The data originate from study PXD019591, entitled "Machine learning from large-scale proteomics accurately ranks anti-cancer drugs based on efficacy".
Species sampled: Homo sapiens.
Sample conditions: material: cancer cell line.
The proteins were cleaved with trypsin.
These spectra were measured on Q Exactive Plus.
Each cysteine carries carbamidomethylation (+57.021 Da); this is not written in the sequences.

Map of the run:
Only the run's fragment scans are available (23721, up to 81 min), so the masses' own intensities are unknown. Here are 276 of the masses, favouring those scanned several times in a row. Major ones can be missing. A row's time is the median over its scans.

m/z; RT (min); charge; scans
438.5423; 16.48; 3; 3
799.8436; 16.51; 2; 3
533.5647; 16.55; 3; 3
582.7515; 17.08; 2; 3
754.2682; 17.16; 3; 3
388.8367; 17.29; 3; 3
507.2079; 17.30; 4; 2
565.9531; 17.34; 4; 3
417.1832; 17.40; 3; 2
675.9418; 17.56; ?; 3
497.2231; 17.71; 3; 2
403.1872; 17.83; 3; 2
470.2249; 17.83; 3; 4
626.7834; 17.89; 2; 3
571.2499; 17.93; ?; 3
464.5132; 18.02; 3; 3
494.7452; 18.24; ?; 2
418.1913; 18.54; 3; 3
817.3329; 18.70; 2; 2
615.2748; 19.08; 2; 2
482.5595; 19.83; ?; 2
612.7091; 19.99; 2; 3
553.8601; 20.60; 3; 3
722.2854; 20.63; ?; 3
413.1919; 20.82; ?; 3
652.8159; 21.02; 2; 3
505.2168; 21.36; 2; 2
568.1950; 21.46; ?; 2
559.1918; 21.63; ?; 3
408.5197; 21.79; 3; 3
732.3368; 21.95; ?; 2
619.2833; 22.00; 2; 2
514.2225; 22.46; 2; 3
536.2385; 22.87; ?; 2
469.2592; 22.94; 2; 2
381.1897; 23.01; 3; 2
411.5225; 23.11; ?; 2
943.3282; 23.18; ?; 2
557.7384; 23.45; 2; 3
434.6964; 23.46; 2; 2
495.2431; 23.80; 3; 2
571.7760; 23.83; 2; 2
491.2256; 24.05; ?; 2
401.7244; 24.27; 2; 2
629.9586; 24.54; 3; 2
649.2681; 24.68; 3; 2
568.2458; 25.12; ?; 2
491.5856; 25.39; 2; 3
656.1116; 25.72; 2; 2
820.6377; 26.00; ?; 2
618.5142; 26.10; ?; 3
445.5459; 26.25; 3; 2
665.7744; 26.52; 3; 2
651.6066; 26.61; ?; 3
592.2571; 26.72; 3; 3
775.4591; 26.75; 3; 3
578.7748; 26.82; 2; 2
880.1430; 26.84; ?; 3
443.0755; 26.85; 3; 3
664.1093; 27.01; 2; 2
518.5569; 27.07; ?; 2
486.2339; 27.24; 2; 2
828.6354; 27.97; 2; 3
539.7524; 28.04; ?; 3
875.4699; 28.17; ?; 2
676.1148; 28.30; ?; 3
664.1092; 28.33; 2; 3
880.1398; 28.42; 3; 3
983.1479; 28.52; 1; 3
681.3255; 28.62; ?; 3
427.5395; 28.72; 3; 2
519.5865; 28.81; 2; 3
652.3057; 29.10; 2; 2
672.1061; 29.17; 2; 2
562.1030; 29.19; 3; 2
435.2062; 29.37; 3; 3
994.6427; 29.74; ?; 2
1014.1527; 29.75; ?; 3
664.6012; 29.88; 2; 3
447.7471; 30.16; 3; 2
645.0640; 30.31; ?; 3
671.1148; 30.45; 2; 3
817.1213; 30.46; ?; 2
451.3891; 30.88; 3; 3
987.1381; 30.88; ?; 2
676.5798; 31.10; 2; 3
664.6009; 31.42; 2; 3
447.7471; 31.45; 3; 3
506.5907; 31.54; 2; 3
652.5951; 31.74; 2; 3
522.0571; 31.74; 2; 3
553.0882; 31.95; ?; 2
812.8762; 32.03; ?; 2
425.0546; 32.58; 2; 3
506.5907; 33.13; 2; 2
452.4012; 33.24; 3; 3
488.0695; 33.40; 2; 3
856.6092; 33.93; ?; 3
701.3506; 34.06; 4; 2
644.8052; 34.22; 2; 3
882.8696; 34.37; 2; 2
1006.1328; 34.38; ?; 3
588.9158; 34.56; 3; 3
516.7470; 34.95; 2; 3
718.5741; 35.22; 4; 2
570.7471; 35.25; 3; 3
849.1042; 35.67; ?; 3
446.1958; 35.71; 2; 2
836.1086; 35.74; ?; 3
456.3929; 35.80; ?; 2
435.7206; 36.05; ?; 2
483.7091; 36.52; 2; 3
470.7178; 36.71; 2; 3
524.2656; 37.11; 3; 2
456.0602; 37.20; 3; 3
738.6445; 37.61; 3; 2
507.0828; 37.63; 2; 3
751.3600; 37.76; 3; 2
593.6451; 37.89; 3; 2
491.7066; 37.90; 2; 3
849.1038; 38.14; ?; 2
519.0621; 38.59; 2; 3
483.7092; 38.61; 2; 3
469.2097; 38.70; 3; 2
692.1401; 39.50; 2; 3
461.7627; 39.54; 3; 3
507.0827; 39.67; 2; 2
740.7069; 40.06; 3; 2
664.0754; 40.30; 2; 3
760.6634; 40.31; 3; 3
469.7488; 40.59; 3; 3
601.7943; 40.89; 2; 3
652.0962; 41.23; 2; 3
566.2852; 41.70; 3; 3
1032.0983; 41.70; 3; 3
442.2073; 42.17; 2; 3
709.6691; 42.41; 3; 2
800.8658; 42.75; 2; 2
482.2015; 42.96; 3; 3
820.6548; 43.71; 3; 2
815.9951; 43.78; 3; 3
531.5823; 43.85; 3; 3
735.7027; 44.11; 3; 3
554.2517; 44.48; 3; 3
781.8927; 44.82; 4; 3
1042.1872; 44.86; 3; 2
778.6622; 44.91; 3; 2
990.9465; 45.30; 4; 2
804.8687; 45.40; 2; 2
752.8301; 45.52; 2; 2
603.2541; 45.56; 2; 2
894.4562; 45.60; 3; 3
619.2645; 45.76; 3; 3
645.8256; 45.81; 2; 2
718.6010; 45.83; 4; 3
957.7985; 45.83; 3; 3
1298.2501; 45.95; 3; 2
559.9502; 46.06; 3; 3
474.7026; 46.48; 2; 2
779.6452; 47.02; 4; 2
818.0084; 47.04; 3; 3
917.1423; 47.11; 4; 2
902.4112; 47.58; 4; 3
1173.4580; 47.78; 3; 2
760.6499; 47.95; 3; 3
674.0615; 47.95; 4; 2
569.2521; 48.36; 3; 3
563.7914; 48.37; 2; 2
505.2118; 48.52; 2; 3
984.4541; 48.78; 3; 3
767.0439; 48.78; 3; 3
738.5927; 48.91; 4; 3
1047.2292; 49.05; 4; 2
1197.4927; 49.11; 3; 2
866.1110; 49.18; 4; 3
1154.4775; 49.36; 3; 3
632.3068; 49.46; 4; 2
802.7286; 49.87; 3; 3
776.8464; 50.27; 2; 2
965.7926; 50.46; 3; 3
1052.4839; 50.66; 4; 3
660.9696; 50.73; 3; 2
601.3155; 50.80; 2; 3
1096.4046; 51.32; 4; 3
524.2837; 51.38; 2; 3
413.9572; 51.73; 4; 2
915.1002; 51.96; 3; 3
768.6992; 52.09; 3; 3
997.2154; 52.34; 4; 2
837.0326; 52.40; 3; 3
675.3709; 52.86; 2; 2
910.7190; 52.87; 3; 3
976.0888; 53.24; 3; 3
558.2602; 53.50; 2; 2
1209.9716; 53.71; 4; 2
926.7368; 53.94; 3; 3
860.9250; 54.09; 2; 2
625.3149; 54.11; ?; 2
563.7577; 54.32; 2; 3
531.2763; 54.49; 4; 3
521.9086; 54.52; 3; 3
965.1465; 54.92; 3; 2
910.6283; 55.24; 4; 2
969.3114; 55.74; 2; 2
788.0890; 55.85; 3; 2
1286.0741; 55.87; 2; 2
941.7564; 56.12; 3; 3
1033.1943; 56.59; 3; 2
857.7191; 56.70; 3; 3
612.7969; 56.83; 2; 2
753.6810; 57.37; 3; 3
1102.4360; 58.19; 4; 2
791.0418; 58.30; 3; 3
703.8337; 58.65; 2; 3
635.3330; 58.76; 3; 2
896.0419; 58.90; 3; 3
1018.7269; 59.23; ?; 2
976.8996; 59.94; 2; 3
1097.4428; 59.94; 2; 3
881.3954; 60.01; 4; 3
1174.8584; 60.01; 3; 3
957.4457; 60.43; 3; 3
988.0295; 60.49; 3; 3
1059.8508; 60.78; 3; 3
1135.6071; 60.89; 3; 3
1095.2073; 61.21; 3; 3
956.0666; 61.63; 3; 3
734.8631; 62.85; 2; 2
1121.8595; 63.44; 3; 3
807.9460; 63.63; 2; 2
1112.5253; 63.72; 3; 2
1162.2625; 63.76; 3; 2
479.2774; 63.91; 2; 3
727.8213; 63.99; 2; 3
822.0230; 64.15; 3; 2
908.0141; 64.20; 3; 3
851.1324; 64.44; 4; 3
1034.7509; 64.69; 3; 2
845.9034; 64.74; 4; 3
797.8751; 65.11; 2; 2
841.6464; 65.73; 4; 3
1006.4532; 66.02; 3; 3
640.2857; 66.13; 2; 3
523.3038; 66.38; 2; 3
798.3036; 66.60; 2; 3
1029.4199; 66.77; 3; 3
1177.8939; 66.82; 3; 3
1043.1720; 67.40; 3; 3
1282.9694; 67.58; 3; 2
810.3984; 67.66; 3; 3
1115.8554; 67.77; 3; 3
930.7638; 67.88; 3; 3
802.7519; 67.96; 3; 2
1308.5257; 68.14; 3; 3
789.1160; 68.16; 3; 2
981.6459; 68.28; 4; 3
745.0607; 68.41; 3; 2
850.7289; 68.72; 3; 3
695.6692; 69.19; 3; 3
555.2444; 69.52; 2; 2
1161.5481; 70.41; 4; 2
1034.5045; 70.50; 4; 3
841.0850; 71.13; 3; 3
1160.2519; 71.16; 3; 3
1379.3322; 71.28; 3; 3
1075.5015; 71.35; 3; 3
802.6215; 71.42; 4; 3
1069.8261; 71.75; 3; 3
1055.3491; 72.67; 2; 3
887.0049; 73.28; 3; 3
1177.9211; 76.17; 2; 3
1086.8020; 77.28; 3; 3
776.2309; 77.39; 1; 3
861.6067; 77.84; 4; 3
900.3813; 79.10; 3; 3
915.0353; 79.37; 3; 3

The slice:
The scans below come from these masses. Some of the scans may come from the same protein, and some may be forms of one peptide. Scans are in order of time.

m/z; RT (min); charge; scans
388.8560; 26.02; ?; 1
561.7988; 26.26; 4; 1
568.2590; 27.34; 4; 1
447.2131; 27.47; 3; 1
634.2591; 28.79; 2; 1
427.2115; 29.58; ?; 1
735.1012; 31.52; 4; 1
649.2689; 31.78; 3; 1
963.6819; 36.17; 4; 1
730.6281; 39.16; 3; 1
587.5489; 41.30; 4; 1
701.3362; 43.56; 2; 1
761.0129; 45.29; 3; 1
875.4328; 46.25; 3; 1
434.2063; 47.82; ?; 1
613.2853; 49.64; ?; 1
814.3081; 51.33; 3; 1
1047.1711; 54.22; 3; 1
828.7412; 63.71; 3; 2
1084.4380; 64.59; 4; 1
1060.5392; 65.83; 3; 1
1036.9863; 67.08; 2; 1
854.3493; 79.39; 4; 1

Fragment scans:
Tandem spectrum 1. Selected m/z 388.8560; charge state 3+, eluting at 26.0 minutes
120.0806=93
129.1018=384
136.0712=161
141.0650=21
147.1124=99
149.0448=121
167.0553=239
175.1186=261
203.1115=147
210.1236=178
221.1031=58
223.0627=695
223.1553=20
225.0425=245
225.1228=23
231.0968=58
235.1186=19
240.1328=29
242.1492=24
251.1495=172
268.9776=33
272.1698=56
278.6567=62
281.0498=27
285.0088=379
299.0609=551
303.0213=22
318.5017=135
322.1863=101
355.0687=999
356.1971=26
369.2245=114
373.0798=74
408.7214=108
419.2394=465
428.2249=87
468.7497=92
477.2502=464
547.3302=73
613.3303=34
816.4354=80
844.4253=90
Fragment matches: 120.0806 Imm-F; 175.1186 y1; 210.1236 y3 2+; 223.1553 a2; 251.1495 b2; 322.1863 y2; 356.1971 prec-H3PO4 3+; 408.7214 y7-H3PO4 2+; 419.2394 y3; 477.2502 y8-H3PO4 2+; 547.3302 y4; 816.4354 y7-H3PO4
Top candidate: IHT[Phospho]GEKPFR - fairly high, 90% / LHT[Phospho]GEKPFR - very low, 5%

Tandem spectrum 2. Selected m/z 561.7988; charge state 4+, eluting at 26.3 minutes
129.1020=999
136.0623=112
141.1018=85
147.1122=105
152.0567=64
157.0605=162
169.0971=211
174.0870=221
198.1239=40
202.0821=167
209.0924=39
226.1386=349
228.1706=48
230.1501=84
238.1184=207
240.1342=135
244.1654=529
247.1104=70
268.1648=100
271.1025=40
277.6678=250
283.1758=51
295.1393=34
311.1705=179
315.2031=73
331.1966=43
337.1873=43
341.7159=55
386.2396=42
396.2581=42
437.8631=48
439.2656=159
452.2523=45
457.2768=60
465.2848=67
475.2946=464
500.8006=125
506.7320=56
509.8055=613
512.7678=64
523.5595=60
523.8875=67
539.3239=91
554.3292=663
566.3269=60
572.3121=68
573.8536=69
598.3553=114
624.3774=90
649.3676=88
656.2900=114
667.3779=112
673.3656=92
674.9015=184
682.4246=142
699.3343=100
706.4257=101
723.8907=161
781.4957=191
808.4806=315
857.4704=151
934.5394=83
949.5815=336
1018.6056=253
Fragment matches: 129.1020 y1-H2O; 141.1018 internal-PA-CO; 147.1122 y1; 169.0971 internal-PA; 174.0870 a2; 202.0821 b2; 228.1706 internal-VK; 230.1501 internal-TK; 240.1342 internal-PAA; 244.1654 y2; 268.1648 internal-PAV; 271.1025 b3-H2O; 277.6678 y6 2+; 311.1705 internal-PAAA; 315.2031 y3; 331.1966 internal-TTK; 341.7159 y7 2+; 386.2396 y4; 396.2581 internal-KPAV; 457.2768 y5; 475.2946 y10 2+; 509.8055 y11-H3PO4 2+; 554.3292 y6; 573.8536 y12-H3PO4 2+; 598.3553 internal-PAVTTK; 624.3774 y13-H3PO4 2+; 673.3656 y13 2+; 674.9015 y14-H3PO4 2+; 682.4246 y7; 723.8907 y14 2+; 781.4957 y8; 808.4806 y17-H3PO4 2+; 857.4704 y17 2+; 949.5815 y10; 1018.6056 y11-H3PO4
Top candidate: NSSNKPAVTTKS[Phospho]PAVKPAAAPK - high, 99%

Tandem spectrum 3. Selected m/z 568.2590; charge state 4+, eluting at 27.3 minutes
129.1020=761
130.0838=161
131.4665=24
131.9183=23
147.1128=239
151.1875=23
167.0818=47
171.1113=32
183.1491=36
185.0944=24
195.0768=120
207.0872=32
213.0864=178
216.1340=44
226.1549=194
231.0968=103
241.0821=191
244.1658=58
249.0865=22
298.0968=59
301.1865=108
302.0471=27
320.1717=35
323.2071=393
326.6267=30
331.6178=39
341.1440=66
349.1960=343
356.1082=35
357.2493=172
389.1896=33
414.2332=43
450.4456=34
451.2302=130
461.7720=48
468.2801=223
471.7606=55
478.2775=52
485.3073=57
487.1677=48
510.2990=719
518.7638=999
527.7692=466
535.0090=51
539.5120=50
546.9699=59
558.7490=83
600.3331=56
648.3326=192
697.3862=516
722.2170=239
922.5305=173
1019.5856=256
Fragment matches: 129.1020 y1-H2O; 130.0838 y1-NH3; 147.1128 y1; 213.0864 internal-PD; 216.1340 internal-SK; 226.1549 internal-KP; 231.0968 a2; 241.0821 b2-H2O; 298.0968 internal-CH; 323.2071 internal-KPP; 341.1440 internal-PDQ; 349.1960 y6 2+; 356.1082 b3-H2O; 357.2493 y3; 414.2332 internal-PTSK; 461.7720 y8 2+; 468.2801 y4-NH3; 478.2775 y13 3+; 485.3073 y4; 510.2990 y9 2+; 600.3331 y5; 697.3862 y6; 922.5305 y8; 1019.5856 y9
Top candidate: EEDCHS[Phospho]PTSKPPKPDQPLK - medium, 70% / EEDCHSPTS[Phospho]KPPKPDQPLK - very low, 15% / EEDCHSPT[Phospho]SKPPKPDQPLK - very low, 5%

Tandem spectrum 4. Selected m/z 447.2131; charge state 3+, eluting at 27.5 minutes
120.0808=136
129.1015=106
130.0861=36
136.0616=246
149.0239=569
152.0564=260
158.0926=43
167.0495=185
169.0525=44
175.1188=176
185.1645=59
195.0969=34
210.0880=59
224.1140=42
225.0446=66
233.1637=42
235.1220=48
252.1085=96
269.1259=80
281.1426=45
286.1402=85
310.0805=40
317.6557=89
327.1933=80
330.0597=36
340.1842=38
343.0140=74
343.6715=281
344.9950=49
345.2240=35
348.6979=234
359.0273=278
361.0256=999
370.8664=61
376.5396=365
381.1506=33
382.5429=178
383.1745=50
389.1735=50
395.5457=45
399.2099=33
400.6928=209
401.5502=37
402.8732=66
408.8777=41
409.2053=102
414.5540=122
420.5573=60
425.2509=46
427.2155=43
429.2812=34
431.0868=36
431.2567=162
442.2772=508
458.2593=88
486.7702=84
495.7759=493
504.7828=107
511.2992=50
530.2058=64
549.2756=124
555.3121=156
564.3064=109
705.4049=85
Fragment matches: 158.0926 y1-NH3; 175.1188 y1; 224.1140 a3; 252.1085 b3; 269.1259 b5 2+; 317.6557 b6 2+; 345.2240 y3; 381.1506 b4; 400.6928 b8-H3PO4 2+; 414.5540 prec-H3PO4 3+; 425.2509 y4-NH3; 431.2567 y8-H3PO4 2+; 442.2772 y4; 495.7759 y9-H3PO4 2+; 511.2992 y5-H3PO4; 564.3064 y10-H3PO4 2+; 705.4049 y7-H3PO4
Top candidate: GGHERPPS[Phospho]PGLR - high, 99%

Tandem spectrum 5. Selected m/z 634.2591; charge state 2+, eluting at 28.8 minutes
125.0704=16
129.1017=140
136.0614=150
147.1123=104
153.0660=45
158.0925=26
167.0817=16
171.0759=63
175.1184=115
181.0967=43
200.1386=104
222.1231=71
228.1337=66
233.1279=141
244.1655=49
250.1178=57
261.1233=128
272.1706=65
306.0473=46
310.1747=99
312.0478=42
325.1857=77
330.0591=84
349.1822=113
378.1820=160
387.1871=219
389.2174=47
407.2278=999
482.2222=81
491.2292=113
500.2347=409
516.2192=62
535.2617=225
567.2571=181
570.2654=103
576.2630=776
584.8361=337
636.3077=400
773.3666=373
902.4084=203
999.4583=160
Fragment matches: 158.0925 y1-NH3; 171.0759 b2-H3PO4; 175.1184 y1; 349.1822 y3; 378.1820 y6-H2O 2+; 387.1871 y6 2+; 491.2292 y8-H2O 2+; 500.2347 y8 2+; 535.2617 y4; 636.3077 y5; 773.3666 y6; 902.4084 y7; 999.4583 y8
Top candidate: ST[Phospho]PEHTWSSR - medium, 70% / S[Phospho]TPEHTWSSR - very low, 30%

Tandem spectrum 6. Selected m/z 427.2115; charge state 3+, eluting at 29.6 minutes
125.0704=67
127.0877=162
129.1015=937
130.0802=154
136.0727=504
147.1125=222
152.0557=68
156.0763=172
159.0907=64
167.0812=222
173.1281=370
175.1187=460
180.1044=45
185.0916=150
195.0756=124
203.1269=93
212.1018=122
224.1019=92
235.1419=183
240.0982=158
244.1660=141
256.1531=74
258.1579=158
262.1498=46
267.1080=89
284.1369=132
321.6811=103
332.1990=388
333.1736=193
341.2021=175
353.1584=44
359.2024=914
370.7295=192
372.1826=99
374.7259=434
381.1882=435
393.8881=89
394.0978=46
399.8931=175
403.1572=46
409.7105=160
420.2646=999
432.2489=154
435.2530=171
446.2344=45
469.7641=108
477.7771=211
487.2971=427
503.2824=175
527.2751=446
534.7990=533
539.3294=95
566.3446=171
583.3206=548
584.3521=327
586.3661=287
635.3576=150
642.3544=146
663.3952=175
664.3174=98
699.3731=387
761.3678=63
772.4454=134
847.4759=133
Fragment matches: 159.0907 Imm-W; 175.1187 y1; 180.1044 y3 2+; 262.1498 y2; 359.2024 y3; 394.0978 b3-NH3; 435.2530 y7 2+; 469.7641 y8-H3PO4 2+; 487.2971 y4; 527.2751 y9-H3PO4 2+; 586.3661 y5; 772.4454 y6
Top candidate: KDS[Phospho]PWVKPSR - high, 99%

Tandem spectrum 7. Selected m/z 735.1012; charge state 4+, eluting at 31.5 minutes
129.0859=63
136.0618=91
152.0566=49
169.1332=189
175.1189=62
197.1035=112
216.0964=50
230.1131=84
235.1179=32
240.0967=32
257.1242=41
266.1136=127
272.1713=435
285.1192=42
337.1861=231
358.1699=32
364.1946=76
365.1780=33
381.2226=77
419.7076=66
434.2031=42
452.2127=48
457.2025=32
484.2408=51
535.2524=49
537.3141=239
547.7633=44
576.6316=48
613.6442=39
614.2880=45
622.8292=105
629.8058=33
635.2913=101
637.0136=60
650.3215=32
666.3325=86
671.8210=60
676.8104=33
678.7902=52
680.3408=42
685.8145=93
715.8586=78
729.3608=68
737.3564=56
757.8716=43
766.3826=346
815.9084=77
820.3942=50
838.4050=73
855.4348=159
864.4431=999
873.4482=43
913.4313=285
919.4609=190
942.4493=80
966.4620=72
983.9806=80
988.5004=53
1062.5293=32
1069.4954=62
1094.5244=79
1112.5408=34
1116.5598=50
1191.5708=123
Fragment matches: 175.1189 y1; 216.0964 internal-SQ; 230.1131 internal-TQ; 257.1242 internal-QQ; 266.1136 b3-NH3; 272.1713 y2; 358.1699 internal-TQQ; 364.1946 b4-H2O; 365.1780 b4-NH3; 452.2127 b5-NH3; 484.2408 internal-PVTAD; 537.3141 y5-H3PO4; 622.8292 y11-H3PO4 2+; 635.2913 y5; 671.8210 y11 2+; 680.3408 y12-H3PO4 2+; 715.8586 y13-H3PO4 2+; 737.3564 b8-H2O; 766.3826 y14-H3PO4 2+; 838.4050 b9-H2O; 864.4431 y16-H3PO4 2+; 913.4313 y16 2+; 966.4620 b10-H2O; 988.5004 y9-H3PO4; 1094.5244 b11-H2O; 1112.5408 b11; 1116.5598 y10-H3PO4; 1191.5708 b12-H2O
Top candidate: QGPVSQSATQQPVTADKQQGHEPVS[Phospho]PR - fairly high, 90%

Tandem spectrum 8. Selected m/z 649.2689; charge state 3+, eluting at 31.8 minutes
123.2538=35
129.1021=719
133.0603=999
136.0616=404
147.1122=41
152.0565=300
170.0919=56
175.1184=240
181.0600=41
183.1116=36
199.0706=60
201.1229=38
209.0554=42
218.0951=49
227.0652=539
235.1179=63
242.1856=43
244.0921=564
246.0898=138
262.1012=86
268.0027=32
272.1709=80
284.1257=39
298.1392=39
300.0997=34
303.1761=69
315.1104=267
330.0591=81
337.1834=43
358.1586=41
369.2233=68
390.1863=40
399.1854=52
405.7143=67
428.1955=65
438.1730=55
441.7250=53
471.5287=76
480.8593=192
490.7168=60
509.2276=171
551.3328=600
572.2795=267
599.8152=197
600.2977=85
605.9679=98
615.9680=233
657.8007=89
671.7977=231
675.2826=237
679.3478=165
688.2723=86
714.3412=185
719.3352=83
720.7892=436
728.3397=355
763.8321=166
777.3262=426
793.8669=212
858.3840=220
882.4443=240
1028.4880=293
Fragment matches: 133.0603 y1; 242.1856 b2; 244.0921 y2-H2O; 262.1012 y2; 315.1104 internal-PGC; 428.1955 internal-PGCL; 671.7977 b13-H3PO4 2+; 679.3478 b7-H3PO4; 688.2723 y12-H3PO4 2+; 720.7892 b13 2+; 728.3397 b14-H3PO4 2+; 777.3262 b7; 793.8669 b15-H3PO4 2+; 858.3840 b16-H3PO4 2+; 1028.4880 b10-H3PO4
Top candidate: LKGSSHS[Phospho]PDHPGCLMEN - low, 55% / LKGS[Phospho]SHSPDHPGCLMEN - very low, 20% / LKGSS[Phospho]HSPDHPGCLMEN - very low, 20%

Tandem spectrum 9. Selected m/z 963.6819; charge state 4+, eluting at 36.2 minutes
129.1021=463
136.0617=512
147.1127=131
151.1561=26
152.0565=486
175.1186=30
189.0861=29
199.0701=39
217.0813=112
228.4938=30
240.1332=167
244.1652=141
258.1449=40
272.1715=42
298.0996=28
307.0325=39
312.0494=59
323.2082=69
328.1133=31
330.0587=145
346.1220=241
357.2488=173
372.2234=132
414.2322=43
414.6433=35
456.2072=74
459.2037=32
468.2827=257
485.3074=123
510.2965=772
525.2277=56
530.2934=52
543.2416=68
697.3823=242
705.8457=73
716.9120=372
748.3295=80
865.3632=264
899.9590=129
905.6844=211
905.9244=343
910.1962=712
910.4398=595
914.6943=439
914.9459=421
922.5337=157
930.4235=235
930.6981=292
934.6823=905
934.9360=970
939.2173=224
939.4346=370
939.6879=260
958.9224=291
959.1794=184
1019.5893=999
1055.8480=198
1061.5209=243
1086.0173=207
Fragment matches: 129.1021 y1-H2O; 147.1127 y1; 189.0861 a2; 199.0701 b2-H2O; 217.0813 b2; 323.2082 internal-KPP; 328.1133 b3-H2O; 346.1220 b3; 357.2488 y3; 414.2322 internal-PTSK; 456.2072 b4-H2O; 468.2827 y4-NH3; 485.3074 y4; 510.2965 y9 2+; 543.2416 b5-H3PO4; 697.3823 y6; 716.9120 y13 2+; 899.9590 y16-H3PO4 2+; 922.5337 y8; 959.1794 prec-H2O 4+; 1019.5893 y9
Top candidate: ESEKS[Phospho]LENETLNKEEDCHS[Phospho]PTSKPPKPDQPLK - low, 50% / ESEKSLENET[Phospho]LNKEEDCHS[Phospho]PTSKPPKPDQPLK - very low, 30%

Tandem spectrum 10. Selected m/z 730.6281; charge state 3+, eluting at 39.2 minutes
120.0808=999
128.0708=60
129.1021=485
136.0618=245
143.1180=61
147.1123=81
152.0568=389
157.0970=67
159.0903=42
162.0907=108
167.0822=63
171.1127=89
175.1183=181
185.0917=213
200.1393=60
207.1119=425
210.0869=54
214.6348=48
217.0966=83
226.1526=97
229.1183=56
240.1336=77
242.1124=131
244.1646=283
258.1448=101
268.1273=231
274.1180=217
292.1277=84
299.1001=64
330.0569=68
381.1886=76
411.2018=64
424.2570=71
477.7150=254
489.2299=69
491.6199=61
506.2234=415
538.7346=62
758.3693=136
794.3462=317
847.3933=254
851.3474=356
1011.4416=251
Fragment matches: no assignments
Top candidate: no reliable match

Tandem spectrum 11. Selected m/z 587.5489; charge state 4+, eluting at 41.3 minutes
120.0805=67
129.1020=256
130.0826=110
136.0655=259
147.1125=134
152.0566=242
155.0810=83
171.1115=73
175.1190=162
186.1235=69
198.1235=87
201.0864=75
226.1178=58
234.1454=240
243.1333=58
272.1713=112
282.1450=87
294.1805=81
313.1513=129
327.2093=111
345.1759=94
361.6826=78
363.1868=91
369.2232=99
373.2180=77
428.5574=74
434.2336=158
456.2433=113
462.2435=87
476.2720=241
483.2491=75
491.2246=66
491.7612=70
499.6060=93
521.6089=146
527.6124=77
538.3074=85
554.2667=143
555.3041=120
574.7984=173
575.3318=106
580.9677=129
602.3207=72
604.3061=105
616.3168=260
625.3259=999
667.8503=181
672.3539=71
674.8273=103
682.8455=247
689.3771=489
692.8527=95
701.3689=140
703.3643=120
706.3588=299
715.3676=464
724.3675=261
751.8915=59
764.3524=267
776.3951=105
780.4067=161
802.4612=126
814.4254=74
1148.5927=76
Fragment matches: 129.1020 y1-H2O; 147.1125 y1; 234.1454 y2; 243.1333 internal-LE; 327.2093 b3; 345.1759 y3-H2O; 361.6826 b7-NH3 2+; 363.1868 y3; 456.2433 internal-NVLE; 476.2720 y4; 483.2491 b9-NH3 2+; 491.7612 b9 2+; 538.3074 b5; 574.7984 b11-H3PO4 2+; 575.3318 y5; 625.3259 b12-H3PO4 2+; 672.3539 y6-NH3; 674.8273 y12-NH3 2+; 689.3771 y6; 724.3675 b14-H3PO4 2+; 764.3524 b14-H2O 2+; 802.4612 y7; 1148.5927 b11-H3PO4
Top candidate: GRLPNNSSRPS[Phospho]TPTINVLESK - low, 55% / GRLPNNSSRPST[Phospho]PTINVLESK - very low, 20% / GRLPNNSS[Phospho]RPSTPTINVLESK - very low, 10% / GRLPNNS[Phospho]SRPSTPTINVLESK - very low, 10%

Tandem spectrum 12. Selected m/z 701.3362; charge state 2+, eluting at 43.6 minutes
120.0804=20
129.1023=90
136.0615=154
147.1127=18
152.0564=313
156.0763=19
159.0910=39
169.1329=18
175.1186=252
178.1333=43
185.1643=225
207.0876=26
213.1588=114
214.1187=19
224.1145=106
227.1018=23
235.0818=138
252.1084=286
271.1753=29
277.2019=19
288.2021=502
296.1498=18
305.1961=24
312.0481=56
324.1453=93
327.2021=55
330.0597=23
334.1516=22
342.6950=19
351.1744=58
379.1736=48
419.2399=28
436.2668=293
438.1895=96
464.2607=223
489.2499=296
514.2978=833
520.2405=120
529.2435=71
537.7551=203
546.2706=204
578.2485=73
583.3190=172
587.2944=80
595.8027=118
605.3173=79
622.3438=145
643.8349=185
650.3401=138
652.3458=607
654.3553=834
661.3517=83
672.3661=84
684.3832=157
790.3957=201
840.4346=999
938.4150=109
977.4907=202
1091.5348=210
Fragment matches: 159.0910 Imm-W; 175.1186 y1; 185.1643 a2; 213.1588 b2; 214.1187 internal-VN; 224.1145 internal-NH-CO; 227.1018 internal-PE; 252.1084 internal-NH; 271.1753 y2-NH3; 288.2021 y2; 296.1498 internal-HW-CO; 324.1453 internal-HW; 327.2021 b3; 351.1744 internal-VNH; 436.2668 a4; 438.1895 internal-NHW; 464.2607 b4; 489.2499 y8-H3PO4 2+; 514.2978 y4; 546.2706 y9-H3PO4 2+; 583.3190 y5-H3PO4; 595.8027 y10-H3PO4 2+; 622.3438 a5; 650.3401 b5; 652.3458 prec-H3PO4 2+; 654.3553 y6-H3PO4; 790.3957 b7-H3PO4; 840.4346 y7-H3PO4; 938.4150 y7; 977.4907 y8-H3PO4; 1091.5348 y9-H3PO4
Top candidate: IVNHWAS[Phospho]PELR - high, 99%

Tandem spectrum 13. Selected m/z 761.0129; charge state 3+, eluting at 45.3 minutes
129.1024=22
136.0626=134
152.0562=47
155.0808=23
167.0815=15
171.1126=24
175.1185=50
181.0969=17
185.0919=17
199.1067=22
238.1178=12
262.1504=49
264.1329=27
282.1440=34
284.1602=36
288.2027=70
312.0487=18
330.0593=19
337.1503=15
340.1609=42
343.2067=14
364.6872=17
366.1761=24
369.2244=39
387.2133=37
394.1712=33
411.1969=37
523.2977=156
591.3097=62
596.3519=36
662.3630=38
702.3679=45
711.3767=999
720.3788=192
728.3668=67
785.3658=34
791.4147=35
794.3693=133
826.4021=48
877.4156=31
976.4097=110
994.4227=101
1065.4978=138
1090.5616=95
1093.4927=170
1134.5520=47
Fragment matches: 175.1185 y1; 262.1504 y5 2+; 369.2244 y3; 523.2977 y5; 720.3788 y8-H3PO4; 791.4147 y9-H3PO4; 976.4097 b7-H2O; 994.4227 b7; 1065.4978 a8; 1090.5616 y12-H3PO4; 1093.4927 b8
Top candidate: RYWEEETVPTTAGAS[Phospho]PGPPR - fairly high, 90%

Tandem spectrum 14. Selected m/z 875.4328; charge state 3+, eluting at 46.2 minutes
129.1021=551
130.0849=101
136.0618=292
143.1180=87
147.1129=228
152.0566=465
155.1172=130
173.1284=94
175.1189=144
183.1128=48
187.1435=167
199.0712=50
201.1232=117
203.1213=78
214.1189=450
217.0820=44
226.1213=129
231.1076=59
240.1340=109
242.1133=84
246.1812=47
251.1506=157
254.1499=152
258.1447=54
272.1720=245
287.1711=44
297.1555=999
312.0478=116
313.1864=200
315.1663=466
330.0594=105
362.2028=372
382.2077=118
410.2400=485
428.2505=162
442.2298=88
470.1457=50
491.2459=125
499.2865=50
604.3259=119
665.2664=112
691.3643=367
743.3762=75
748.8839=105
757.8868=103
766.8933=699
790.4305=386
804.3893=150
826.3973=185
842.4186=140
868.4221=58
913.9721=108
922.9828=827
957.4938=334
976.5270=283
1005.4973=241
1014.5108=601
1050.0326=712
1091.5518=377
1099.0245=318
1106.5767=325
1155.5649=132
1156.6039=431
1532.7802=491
Fragment matches: no assignments
Top candidate: no reliable match

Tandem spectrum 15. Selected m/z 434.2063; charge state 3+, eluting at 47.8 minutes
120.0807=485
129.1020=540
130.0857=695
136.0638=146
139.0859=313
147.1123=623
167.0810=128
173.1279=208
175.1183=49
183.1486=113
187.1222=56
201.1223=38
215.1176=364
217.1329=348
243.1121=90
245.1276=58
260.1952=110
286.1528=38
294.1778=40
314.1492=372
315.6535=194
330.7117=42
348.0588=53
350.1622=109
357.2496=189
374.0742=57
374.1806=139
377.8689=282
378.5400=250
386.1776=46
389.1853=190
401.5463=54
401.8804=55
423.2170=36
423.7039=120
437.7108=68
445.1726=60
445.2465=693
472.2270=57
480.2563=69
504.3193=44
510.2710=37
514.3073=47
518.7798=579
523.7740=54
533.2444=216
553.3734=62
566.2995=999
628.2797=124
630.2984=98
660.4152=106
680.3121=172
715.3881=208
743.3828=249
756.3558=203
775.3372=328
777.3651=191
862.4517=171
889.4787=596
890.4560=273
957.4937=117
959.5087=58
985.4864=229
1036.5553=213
Fragment matches: 120.0807 Imm-F; 129.1020 y1-H2O; 130.0857 y1-NH3; 147.1123 y1; 167.0810 b2-H3PO4; 217.1329 internal-PF-CO; 245.1276 internal-PF; 260.1952 y2; 314.1492 b3-H3PO4; 330.7117 y5 2+; 350.1622 b6-H3PO4 2+; 357.2496 y3; 378.5400 y9 3+; 386.1776 internal-NDR; 401.5463 prec-H3PO4 3+; 401.8804 prec-H3PO4 3+ 13C; 445.2465 y7 2+; 472.2270 b8-H3PO4 2+; 504.3193 y4; 510.2710 y8-NH3 2+; 518.7798 y8 2+; 533.2444 internal-FNDR; 630.2984 internal-PFNDR; 660.4152 y5; 777.3651 internal-PFNDRF; 889.4787 y7; 1036.5553 y8
Top candidate: S[Phospho]PFNDRFPLK - high, 99%

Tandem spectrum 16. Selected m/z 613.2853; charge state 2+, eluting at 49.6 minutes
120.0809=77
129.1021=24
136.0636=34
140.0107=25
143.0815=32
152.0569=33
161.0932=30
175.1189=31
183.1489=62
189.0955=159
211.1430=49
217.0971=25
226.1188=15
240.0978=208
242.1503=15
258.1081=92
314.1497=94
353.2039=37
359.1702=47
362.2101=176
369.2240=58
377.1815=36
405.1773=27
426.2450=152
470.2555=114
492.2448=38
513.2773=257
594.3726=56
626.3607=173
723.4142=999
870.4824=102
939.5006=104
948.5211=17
Fragment matches: 120.0809 Imm-F; 161.0932 a2; 175.1189 y1; 183.1489 internal-PL-CO; 211.1430 internal-PL; 258.1081 b3-H3PO4; 353.2039 y7-H2O 2+; 362.2101 y7 2+; 369.2240 y3; 405.1773 b4-H3PO4; 426.2450 y4; 470.2555 y9-H3PO4 2+; 513.2773 y5; 626.3607 y6; 723.4142 y7; 870.4824 y8; 939.5006 y9-H3PO4
Top candidate: STS[Phospho]FPLSGPPR - fairly high, 95%

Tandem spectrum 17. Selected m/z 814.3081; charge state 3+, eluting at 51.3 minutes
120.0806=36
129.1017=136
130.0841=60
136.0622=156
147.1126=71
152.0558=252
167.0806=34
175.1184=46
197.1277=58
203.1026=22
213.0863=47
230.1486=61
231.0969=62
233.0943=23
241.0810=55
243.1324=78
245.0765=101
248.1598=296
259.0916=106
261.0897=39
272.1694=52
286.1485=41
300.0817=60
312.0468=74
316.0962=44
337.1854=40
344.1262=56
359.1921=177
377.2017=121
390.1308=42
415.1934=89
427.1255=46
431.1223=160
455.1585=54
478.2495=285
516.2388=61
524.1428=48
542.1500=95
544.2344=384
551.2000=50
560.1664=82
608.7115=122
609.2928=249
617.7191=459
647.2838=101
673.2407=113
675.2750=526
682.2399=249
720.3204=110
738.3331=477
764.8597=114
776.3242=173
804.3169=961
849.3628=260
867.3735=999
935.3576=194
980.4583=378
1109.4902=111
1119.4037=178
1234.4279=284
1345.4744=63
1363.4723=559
Fragment matches: 129.1017 y1-H2O; 130.0841 y1-NH3; 147.1126 y1; 203.1026 internal-TE-CO; 213.0863 internal-TE-H2O; 230.1486 y2-H2O; 231.0969 internal-TE; 233.0943 internal-MT; 241.0810 internal-EE-H2O; 243.1324 internal-EI; 245.0765 internal-DE; 248.1598 y2; 259.0916 internal-EE; 261.0897 internal-EM; 286.1485 b2; 359.1921 y3-H2O; 377.2017 y3; 390.1308 internal-EEM; 415.1934 b3; 478.2495 y4; 516.2388 a4; 544.2344 b4; 609.2928 y5; 617.7191 b10-H3PO4 2+; 647.2838 a5; 675.2750 b5; 682.2399 b11-H3PO4 2+; 720.3204 y6-H2O; 738.3331 y6; 776.3242 a6; 804.3169 b6; 849.3628 y7-H2O; 867.3735 y7; 935.3576 b7; 980.4583 y8; 1109.4902 y9; 1119.4037 b9-H3PO4; 1234.4279 b10-H3PO4; 1363.4723 b11-H3PO4
Top candidate: REEEMEMS[Phospho]DDEIEEMTETK - high, 99%

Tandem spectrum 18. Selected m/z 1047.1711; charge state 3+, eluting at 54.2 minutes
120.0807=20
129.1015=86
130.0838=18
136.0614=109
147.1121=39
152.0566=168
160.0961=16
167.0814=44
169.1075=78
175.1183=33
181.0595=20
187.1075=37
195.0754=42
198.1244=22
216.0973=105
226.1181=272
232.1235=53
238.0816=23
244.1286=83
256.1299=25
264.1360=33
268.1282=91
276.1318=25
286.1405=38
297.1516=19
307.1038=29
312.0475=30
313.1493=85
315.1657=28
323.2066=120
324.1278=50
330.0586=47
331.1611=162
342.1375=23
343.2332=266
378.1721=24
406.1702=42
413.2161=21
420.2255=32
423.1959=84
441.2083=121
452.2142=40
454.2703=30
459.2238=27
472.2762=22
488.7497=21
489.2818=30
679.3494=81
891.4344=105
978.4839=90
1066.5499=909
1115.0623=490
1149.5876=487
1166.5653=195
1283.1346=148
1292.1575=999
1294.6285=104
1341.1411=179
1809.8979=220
Fragment matches: 120.0807 Imm-F; 129.1015 y1-H2O; 130.0838 y1-NH3; 147.1121 y1; 187.1075 internal-SV; 216.0973 internal-SQ; 226.1181 b3-H2O; 244.1286 b3; 256.1299 internal-PTG; 268.1282 internal-PST-H2O; 276.1318 internal-FQ; 286.1405 internal-PST; 313.1493 b4-H2O; 315.1657 internal-VSQ; 323.2066 internal-PPK; 331.1611 b4; 343.2332 y3; 441.2083 b5-H2O; 454.2703 y4-H2O; 459.2238 b5; 472.2762 y4; 978.4839 y9; 1066.5499 y20 2+; 1149.5876 y22-H3PO4 2+; 1166.5653 y11; 1292.1575 y25-H3PO4 2+; 1294.6285 y12; 1341.1411 y25 2+; 1809.8979 y17
Top candidate: GSVSQPSTPS[Phospho]PPKPTGIFQTSANSSFEPVK - fairly high, 85%

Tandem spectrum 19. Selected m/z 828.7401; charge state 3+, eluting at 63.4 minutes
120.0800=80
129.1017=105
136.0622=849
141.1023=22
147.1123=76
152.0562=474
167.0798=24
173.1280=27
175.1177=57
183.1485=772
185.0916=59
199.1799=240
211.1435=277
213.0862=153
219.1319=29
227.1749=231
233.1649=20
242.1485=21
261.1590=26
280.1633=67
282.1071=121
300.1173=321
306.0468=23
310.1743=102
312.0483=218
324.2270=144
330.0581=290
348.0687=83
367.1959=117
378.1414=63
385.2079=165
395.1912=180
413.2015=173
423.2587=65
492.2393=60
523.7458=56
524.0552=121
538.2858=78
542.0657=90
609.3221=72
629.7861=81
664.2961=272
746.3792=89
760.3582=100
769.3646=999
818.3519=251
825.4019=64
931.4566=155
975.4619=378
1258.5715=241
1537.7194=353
Fragment matches: 129.1017 y1-H2O; 147.1123 y1; 183.1485 internal-LP-CO; 185.0916 internal-PD-CO; 199.1799 a2; 211.1435 internal-LP; 213.0862 internal-PD; 227.1749 b2; 282.1071 internal-PDS-H2O; 300.1173 internal-PDS; 310.1743 y2; 324.2270 b3; 378.1414 internal-PIS[Phospho]; 413.2015 internal-IPDS; 423.2587 y3; 523.7458 y9 2+; 538.2858 y4; 609.3221 y5; 629.7861 y11 2+; 664.2961 y12-H3PO4 2+; 746.3792 y6; 769.3646 y14-H3PO4 2+; 818.3519 y14 2+; 931.4566 y8; 975.4619 y18-H3PO4 2+; 1258.5715 y11; 1537.7194 y14-H3PO4
Top candidate: LLPIPDSLPIS[Phospho]PDDGQHADIYK - high, 99%

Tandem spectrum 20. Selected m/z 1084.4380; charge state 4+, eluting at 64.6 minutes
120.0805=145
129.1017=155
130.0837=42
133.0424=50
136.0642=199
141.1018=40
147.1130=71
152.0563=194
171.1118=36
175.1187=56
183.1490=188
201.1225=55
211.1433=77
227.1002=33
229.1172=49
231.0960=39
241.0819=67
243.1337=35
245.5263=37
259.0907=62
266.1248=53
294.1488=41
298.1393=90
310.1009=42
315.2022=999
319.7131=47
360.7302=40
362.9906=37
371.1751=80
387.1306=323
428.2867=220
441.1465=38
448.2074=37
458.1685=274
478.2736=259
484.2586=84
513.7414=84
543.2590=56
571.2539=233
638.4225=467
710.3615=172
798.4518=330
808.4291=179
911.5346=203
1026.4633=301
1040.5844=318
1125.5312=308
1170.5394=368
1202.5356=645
Fragment matches: 129.1017 y1-H2O; 130.0837 y1-NH3; 133.0424 Imm-C(cam); 147.1130 y1; 183.1490 internal-PI-CO; 201.1225 y2-NH3; 211.1433 internal-PI; 229.1172 internal-EV; 231.0960 internal-EE-CO; 241.0819 internal-EE-H2O; 243.1337 internal-EL; 259.0907 internal-EE; 266.1248 b2; 315.2022 y3; 319.7131 y6 2+; 371.1751 internal-LCP; 428.2867 y4; 478.2736 b4; 484.2586 internal-LCPI; 513.7414 b9 2+; 638.4225 y6; 710.3615 b6; 798.4518 y7; 911.5346 y8; 1026.4633 b9; 1040.5844 y9; 1125.5312 b10
Top candidate: HQIVTMSNDVSEEES[Phospho]EEEEEDS[Phospho]DEEEVELCPILPAK - very low, 35% / HQIVTMSNDVS[Phospho]EEES[Phospho]EEEEEDSDEEEVELCPILPAK - very low, 30% / HQIVTMSNDVS[Phospho]EEESEEEEEDS[Phospho]DEEEVELCPILPAK - very low, 25%

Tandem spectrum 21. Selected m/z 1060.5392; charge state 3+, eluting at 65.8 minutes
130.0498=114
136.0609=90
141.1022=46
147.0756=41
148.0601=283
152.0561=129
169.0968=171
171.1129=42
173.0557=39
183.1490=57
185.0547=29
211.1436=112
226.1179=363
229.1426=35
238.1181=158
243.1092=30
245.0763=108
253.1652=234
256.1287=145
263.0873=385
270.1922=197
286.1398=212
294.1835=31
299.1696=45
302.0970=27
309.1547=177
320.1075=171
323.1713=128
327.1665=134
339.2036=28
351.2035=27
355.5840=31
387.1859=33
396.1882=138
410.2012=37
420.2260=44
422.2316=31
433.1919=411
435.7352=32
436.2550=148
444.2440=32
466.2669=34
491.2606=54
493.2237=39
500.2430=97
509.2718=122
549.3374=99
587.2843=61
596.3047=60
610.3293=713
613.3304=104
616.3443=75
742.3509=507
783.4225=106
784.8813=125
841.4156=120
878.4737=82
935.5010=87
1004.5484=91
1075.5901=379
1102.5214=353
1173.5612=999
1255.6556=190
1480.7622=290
Fragment matches: 130.0498 y1-H2O; 141.1022 internal-AP-CO; 148.0601 y1; 169.0968 internal-AP; 171.1129 internal-VA; 173.0557 internal-GD; 183.1490 internal-LP-CO; 211.1436 internal-LP; 226.1179 internal-PQ; 238.1181 internal-PAS-H2O; 243.1092 internal-NQ; 245.0763 y2-H2O; 253.1652 b2-NH3; 256.1287 internal-PAS; 263.0873 y2; 270.1922 b2; 286.1398 internal-LGD; 299.1696 internal-QGI; 302.0970 y3-H2O; 320.1075 y3; 323.1713 internal-PQP; 327.1665 internal-APAS; 339.2036 internal-LPQ; 433.1919 y4; 436.2550 internal-LPQP; 466.2669 internal-PPTVA; 493.2237 b9-H2O 2+; 549.3374 internal-PQPIL; 587.2843 b11 2+; 610.3293 b6-H3PO4; 784.8813 b16-H2O 2+; 841.4156 b17-H2O 2+; 1004.5484 b10-H3PO4; 1075.5901 b11-H3PO4; 1102.5214 b10; 1173.5612 b11; 1255.6556 y12; 1480.7622 y14
Top candidate: IRPSSS[Phospho]PPTVAPASASLPQPILSNQGILGDE - low, 60% / IRPSS[Phospho]SPPTVAPASASLPQPILSNQGILGDE - very low, 15% / IRPS[Phospho]SSPPTVAPASASLPQPILSNQGILGDE - very low, 10%

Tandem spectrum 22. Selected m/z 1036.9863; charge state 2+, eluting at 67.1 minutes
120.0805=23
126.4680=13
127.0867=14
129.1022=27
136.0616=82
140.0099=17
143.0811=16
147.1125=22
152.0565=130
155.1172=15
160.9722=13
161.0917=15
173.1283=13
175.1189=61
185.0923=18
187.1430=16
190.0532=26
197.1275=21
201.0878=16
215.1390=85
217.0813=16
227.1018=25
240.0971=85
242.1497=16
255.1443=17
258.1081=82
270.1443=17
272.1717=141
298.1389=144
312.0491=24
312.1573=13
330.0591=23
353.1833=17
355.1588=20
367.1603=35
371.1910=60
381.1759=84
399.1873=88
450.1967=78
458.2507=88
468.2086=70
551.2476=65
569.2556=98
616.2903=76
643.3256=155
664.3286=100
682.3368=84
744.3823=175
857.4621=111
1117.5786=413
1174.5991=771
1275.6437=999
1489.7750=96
Fragment matches: 161.0917 a2; 175.1189 y1; 187.1430 internal-TI-CO; 197.1275 internal-TI-H2O; 215.1390 internal-TI; 217.0813 internal-DT; 255.1443 y2-NH3; 258.1081 b3-H3PO4; 272.1717 y2; 371.1910 b4-H3PO4; 458.2507 y3; 643.3256 y5; 744.3823 y6; 857.4621 y7; 1117.5786 y9; 1174.5991 y10; 1275.6437 y11; 1489.7750 y13
Top candidate: TSS[Phospho]LDTITGPYLTGQWPR - low, 50% / TS[Phospho]SLDTITGPYLTGQWPR - very low, 30% / T[Phospho]SSLDTITGPYLTGQWPR - very low, 15%

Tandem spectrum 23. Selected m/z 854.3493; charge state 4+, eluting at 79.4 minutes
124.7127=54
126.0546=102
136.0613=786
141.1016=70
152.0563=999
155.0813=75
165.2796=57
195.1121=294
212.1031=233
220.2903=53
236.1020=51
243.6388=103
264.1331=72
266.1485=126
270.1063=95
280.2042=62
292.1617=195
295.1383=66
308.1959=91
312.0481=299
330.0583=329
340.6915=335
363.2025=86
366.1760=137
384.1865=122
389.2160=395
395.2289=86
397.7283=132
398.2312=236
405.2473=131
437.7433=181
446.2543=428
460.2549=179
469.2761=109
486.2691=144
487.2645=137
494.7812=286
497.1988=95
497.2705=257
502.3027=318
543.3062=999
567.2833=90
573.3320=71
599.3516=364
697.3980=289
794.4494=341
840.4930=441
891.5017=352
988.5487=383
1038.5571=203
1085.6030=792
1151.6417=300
Fragment matches: no assignments
Top candidate: unassigned

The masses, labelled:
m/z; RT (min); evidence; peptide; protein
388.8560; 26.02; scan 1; IHT[Phospho]GEKPFR; ZNF148 (or a close relative)
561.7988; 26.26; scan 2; NSSNKPAVTTKS[Phospho]PAVKPAAAPK; NOLC1
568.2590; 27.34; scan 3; EEDCHS[Phospho]PTSKPPKPDQPLK (site uncertain); EIF4B
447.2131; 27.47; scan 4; GGHERPPS[Phospho]PGLR; PHLDB1
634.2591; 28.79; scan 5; ST[Phospho]PEHTWSSR (site uncertain); CHD1
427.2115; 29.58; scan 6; KDS[Phospho]PWVKPSR; EHMT2
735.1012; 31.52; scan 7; QGPVSQSATQQPVTADKQQGHEPVS[Phospho]PR; WAC
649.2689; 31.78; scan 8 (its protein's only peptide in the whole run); LKGSSHS[Phospho]PDHPGCLMEN (site uncertain); SNUPN (rests on one peptide)
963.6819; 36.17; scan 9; ESEKS[Phospho]LENETLNKEEDCHS[Phospho]PTSKPPKPDQPLK (only a guess); EIF4B, if the peptide is right
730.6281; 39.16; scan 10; unknown; -
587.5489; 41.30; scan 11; GRLPNNSSRPS[Phospho]TPTINVLESK (site uncertain); EZH2
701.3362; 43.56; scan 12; IVNHWAS[Phospho]PELR; SEC16A
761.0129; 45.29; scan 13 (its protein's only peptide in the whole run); RYWEEETVPTTAGAS[Phospho]PGPPR; WDR46 (rests on one peptide)
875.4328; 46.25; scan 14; unknown; -
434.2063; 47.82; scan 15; S[Phospho]PFNDRFPLK; PCF11
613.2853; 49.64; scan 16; STS[Phospho]FPLSGPPR; RUBCN
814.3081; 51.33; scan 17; REEEMEMS[Phospho]DDEIEEMTETK; ENOX2
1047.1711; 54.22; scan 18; GSVSQPSTPS[Phospho]PPKPTGIFQTSANSSFEPVK; SEC16A
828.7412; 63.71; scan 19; LLPIPDSLPIS[Phospho]PDDGQHADIYK; RUBCN
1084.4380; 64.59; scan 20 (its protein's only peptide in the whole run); HQIVTMSNDVSEEES[Phospho]EEEEEDS[Phospho]DEEEVELCPILPAK (site uncertain); NPM3 (rests on one peptide)
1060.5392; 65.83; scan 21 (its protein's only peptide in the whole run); IRPSSS[Phospho]PPTVAPASASLPQPILSNQGILGDE (site uncertain); NISCH (rests on one peptide)
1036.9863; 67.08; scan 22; TSS[Phospho]LDTITGPYLTGQWPR (site uncertain); GLCCI1
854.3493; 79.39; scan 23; unknown; -

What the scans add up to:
- Scans 12 and 18: 2 peptides of Protein transport protein Sec16A (SEC16A, O15027). These scans cover residues 308-318 and 586-615 of its 2357 residues.
- Scans 16 and 19: 2 peptides of Run domain Beclin-1-interacting and cysteine-rich domain-containing protein (RUBCN, Q92622). These scans cover residues 246-256 and 661-682 of its 972 residues.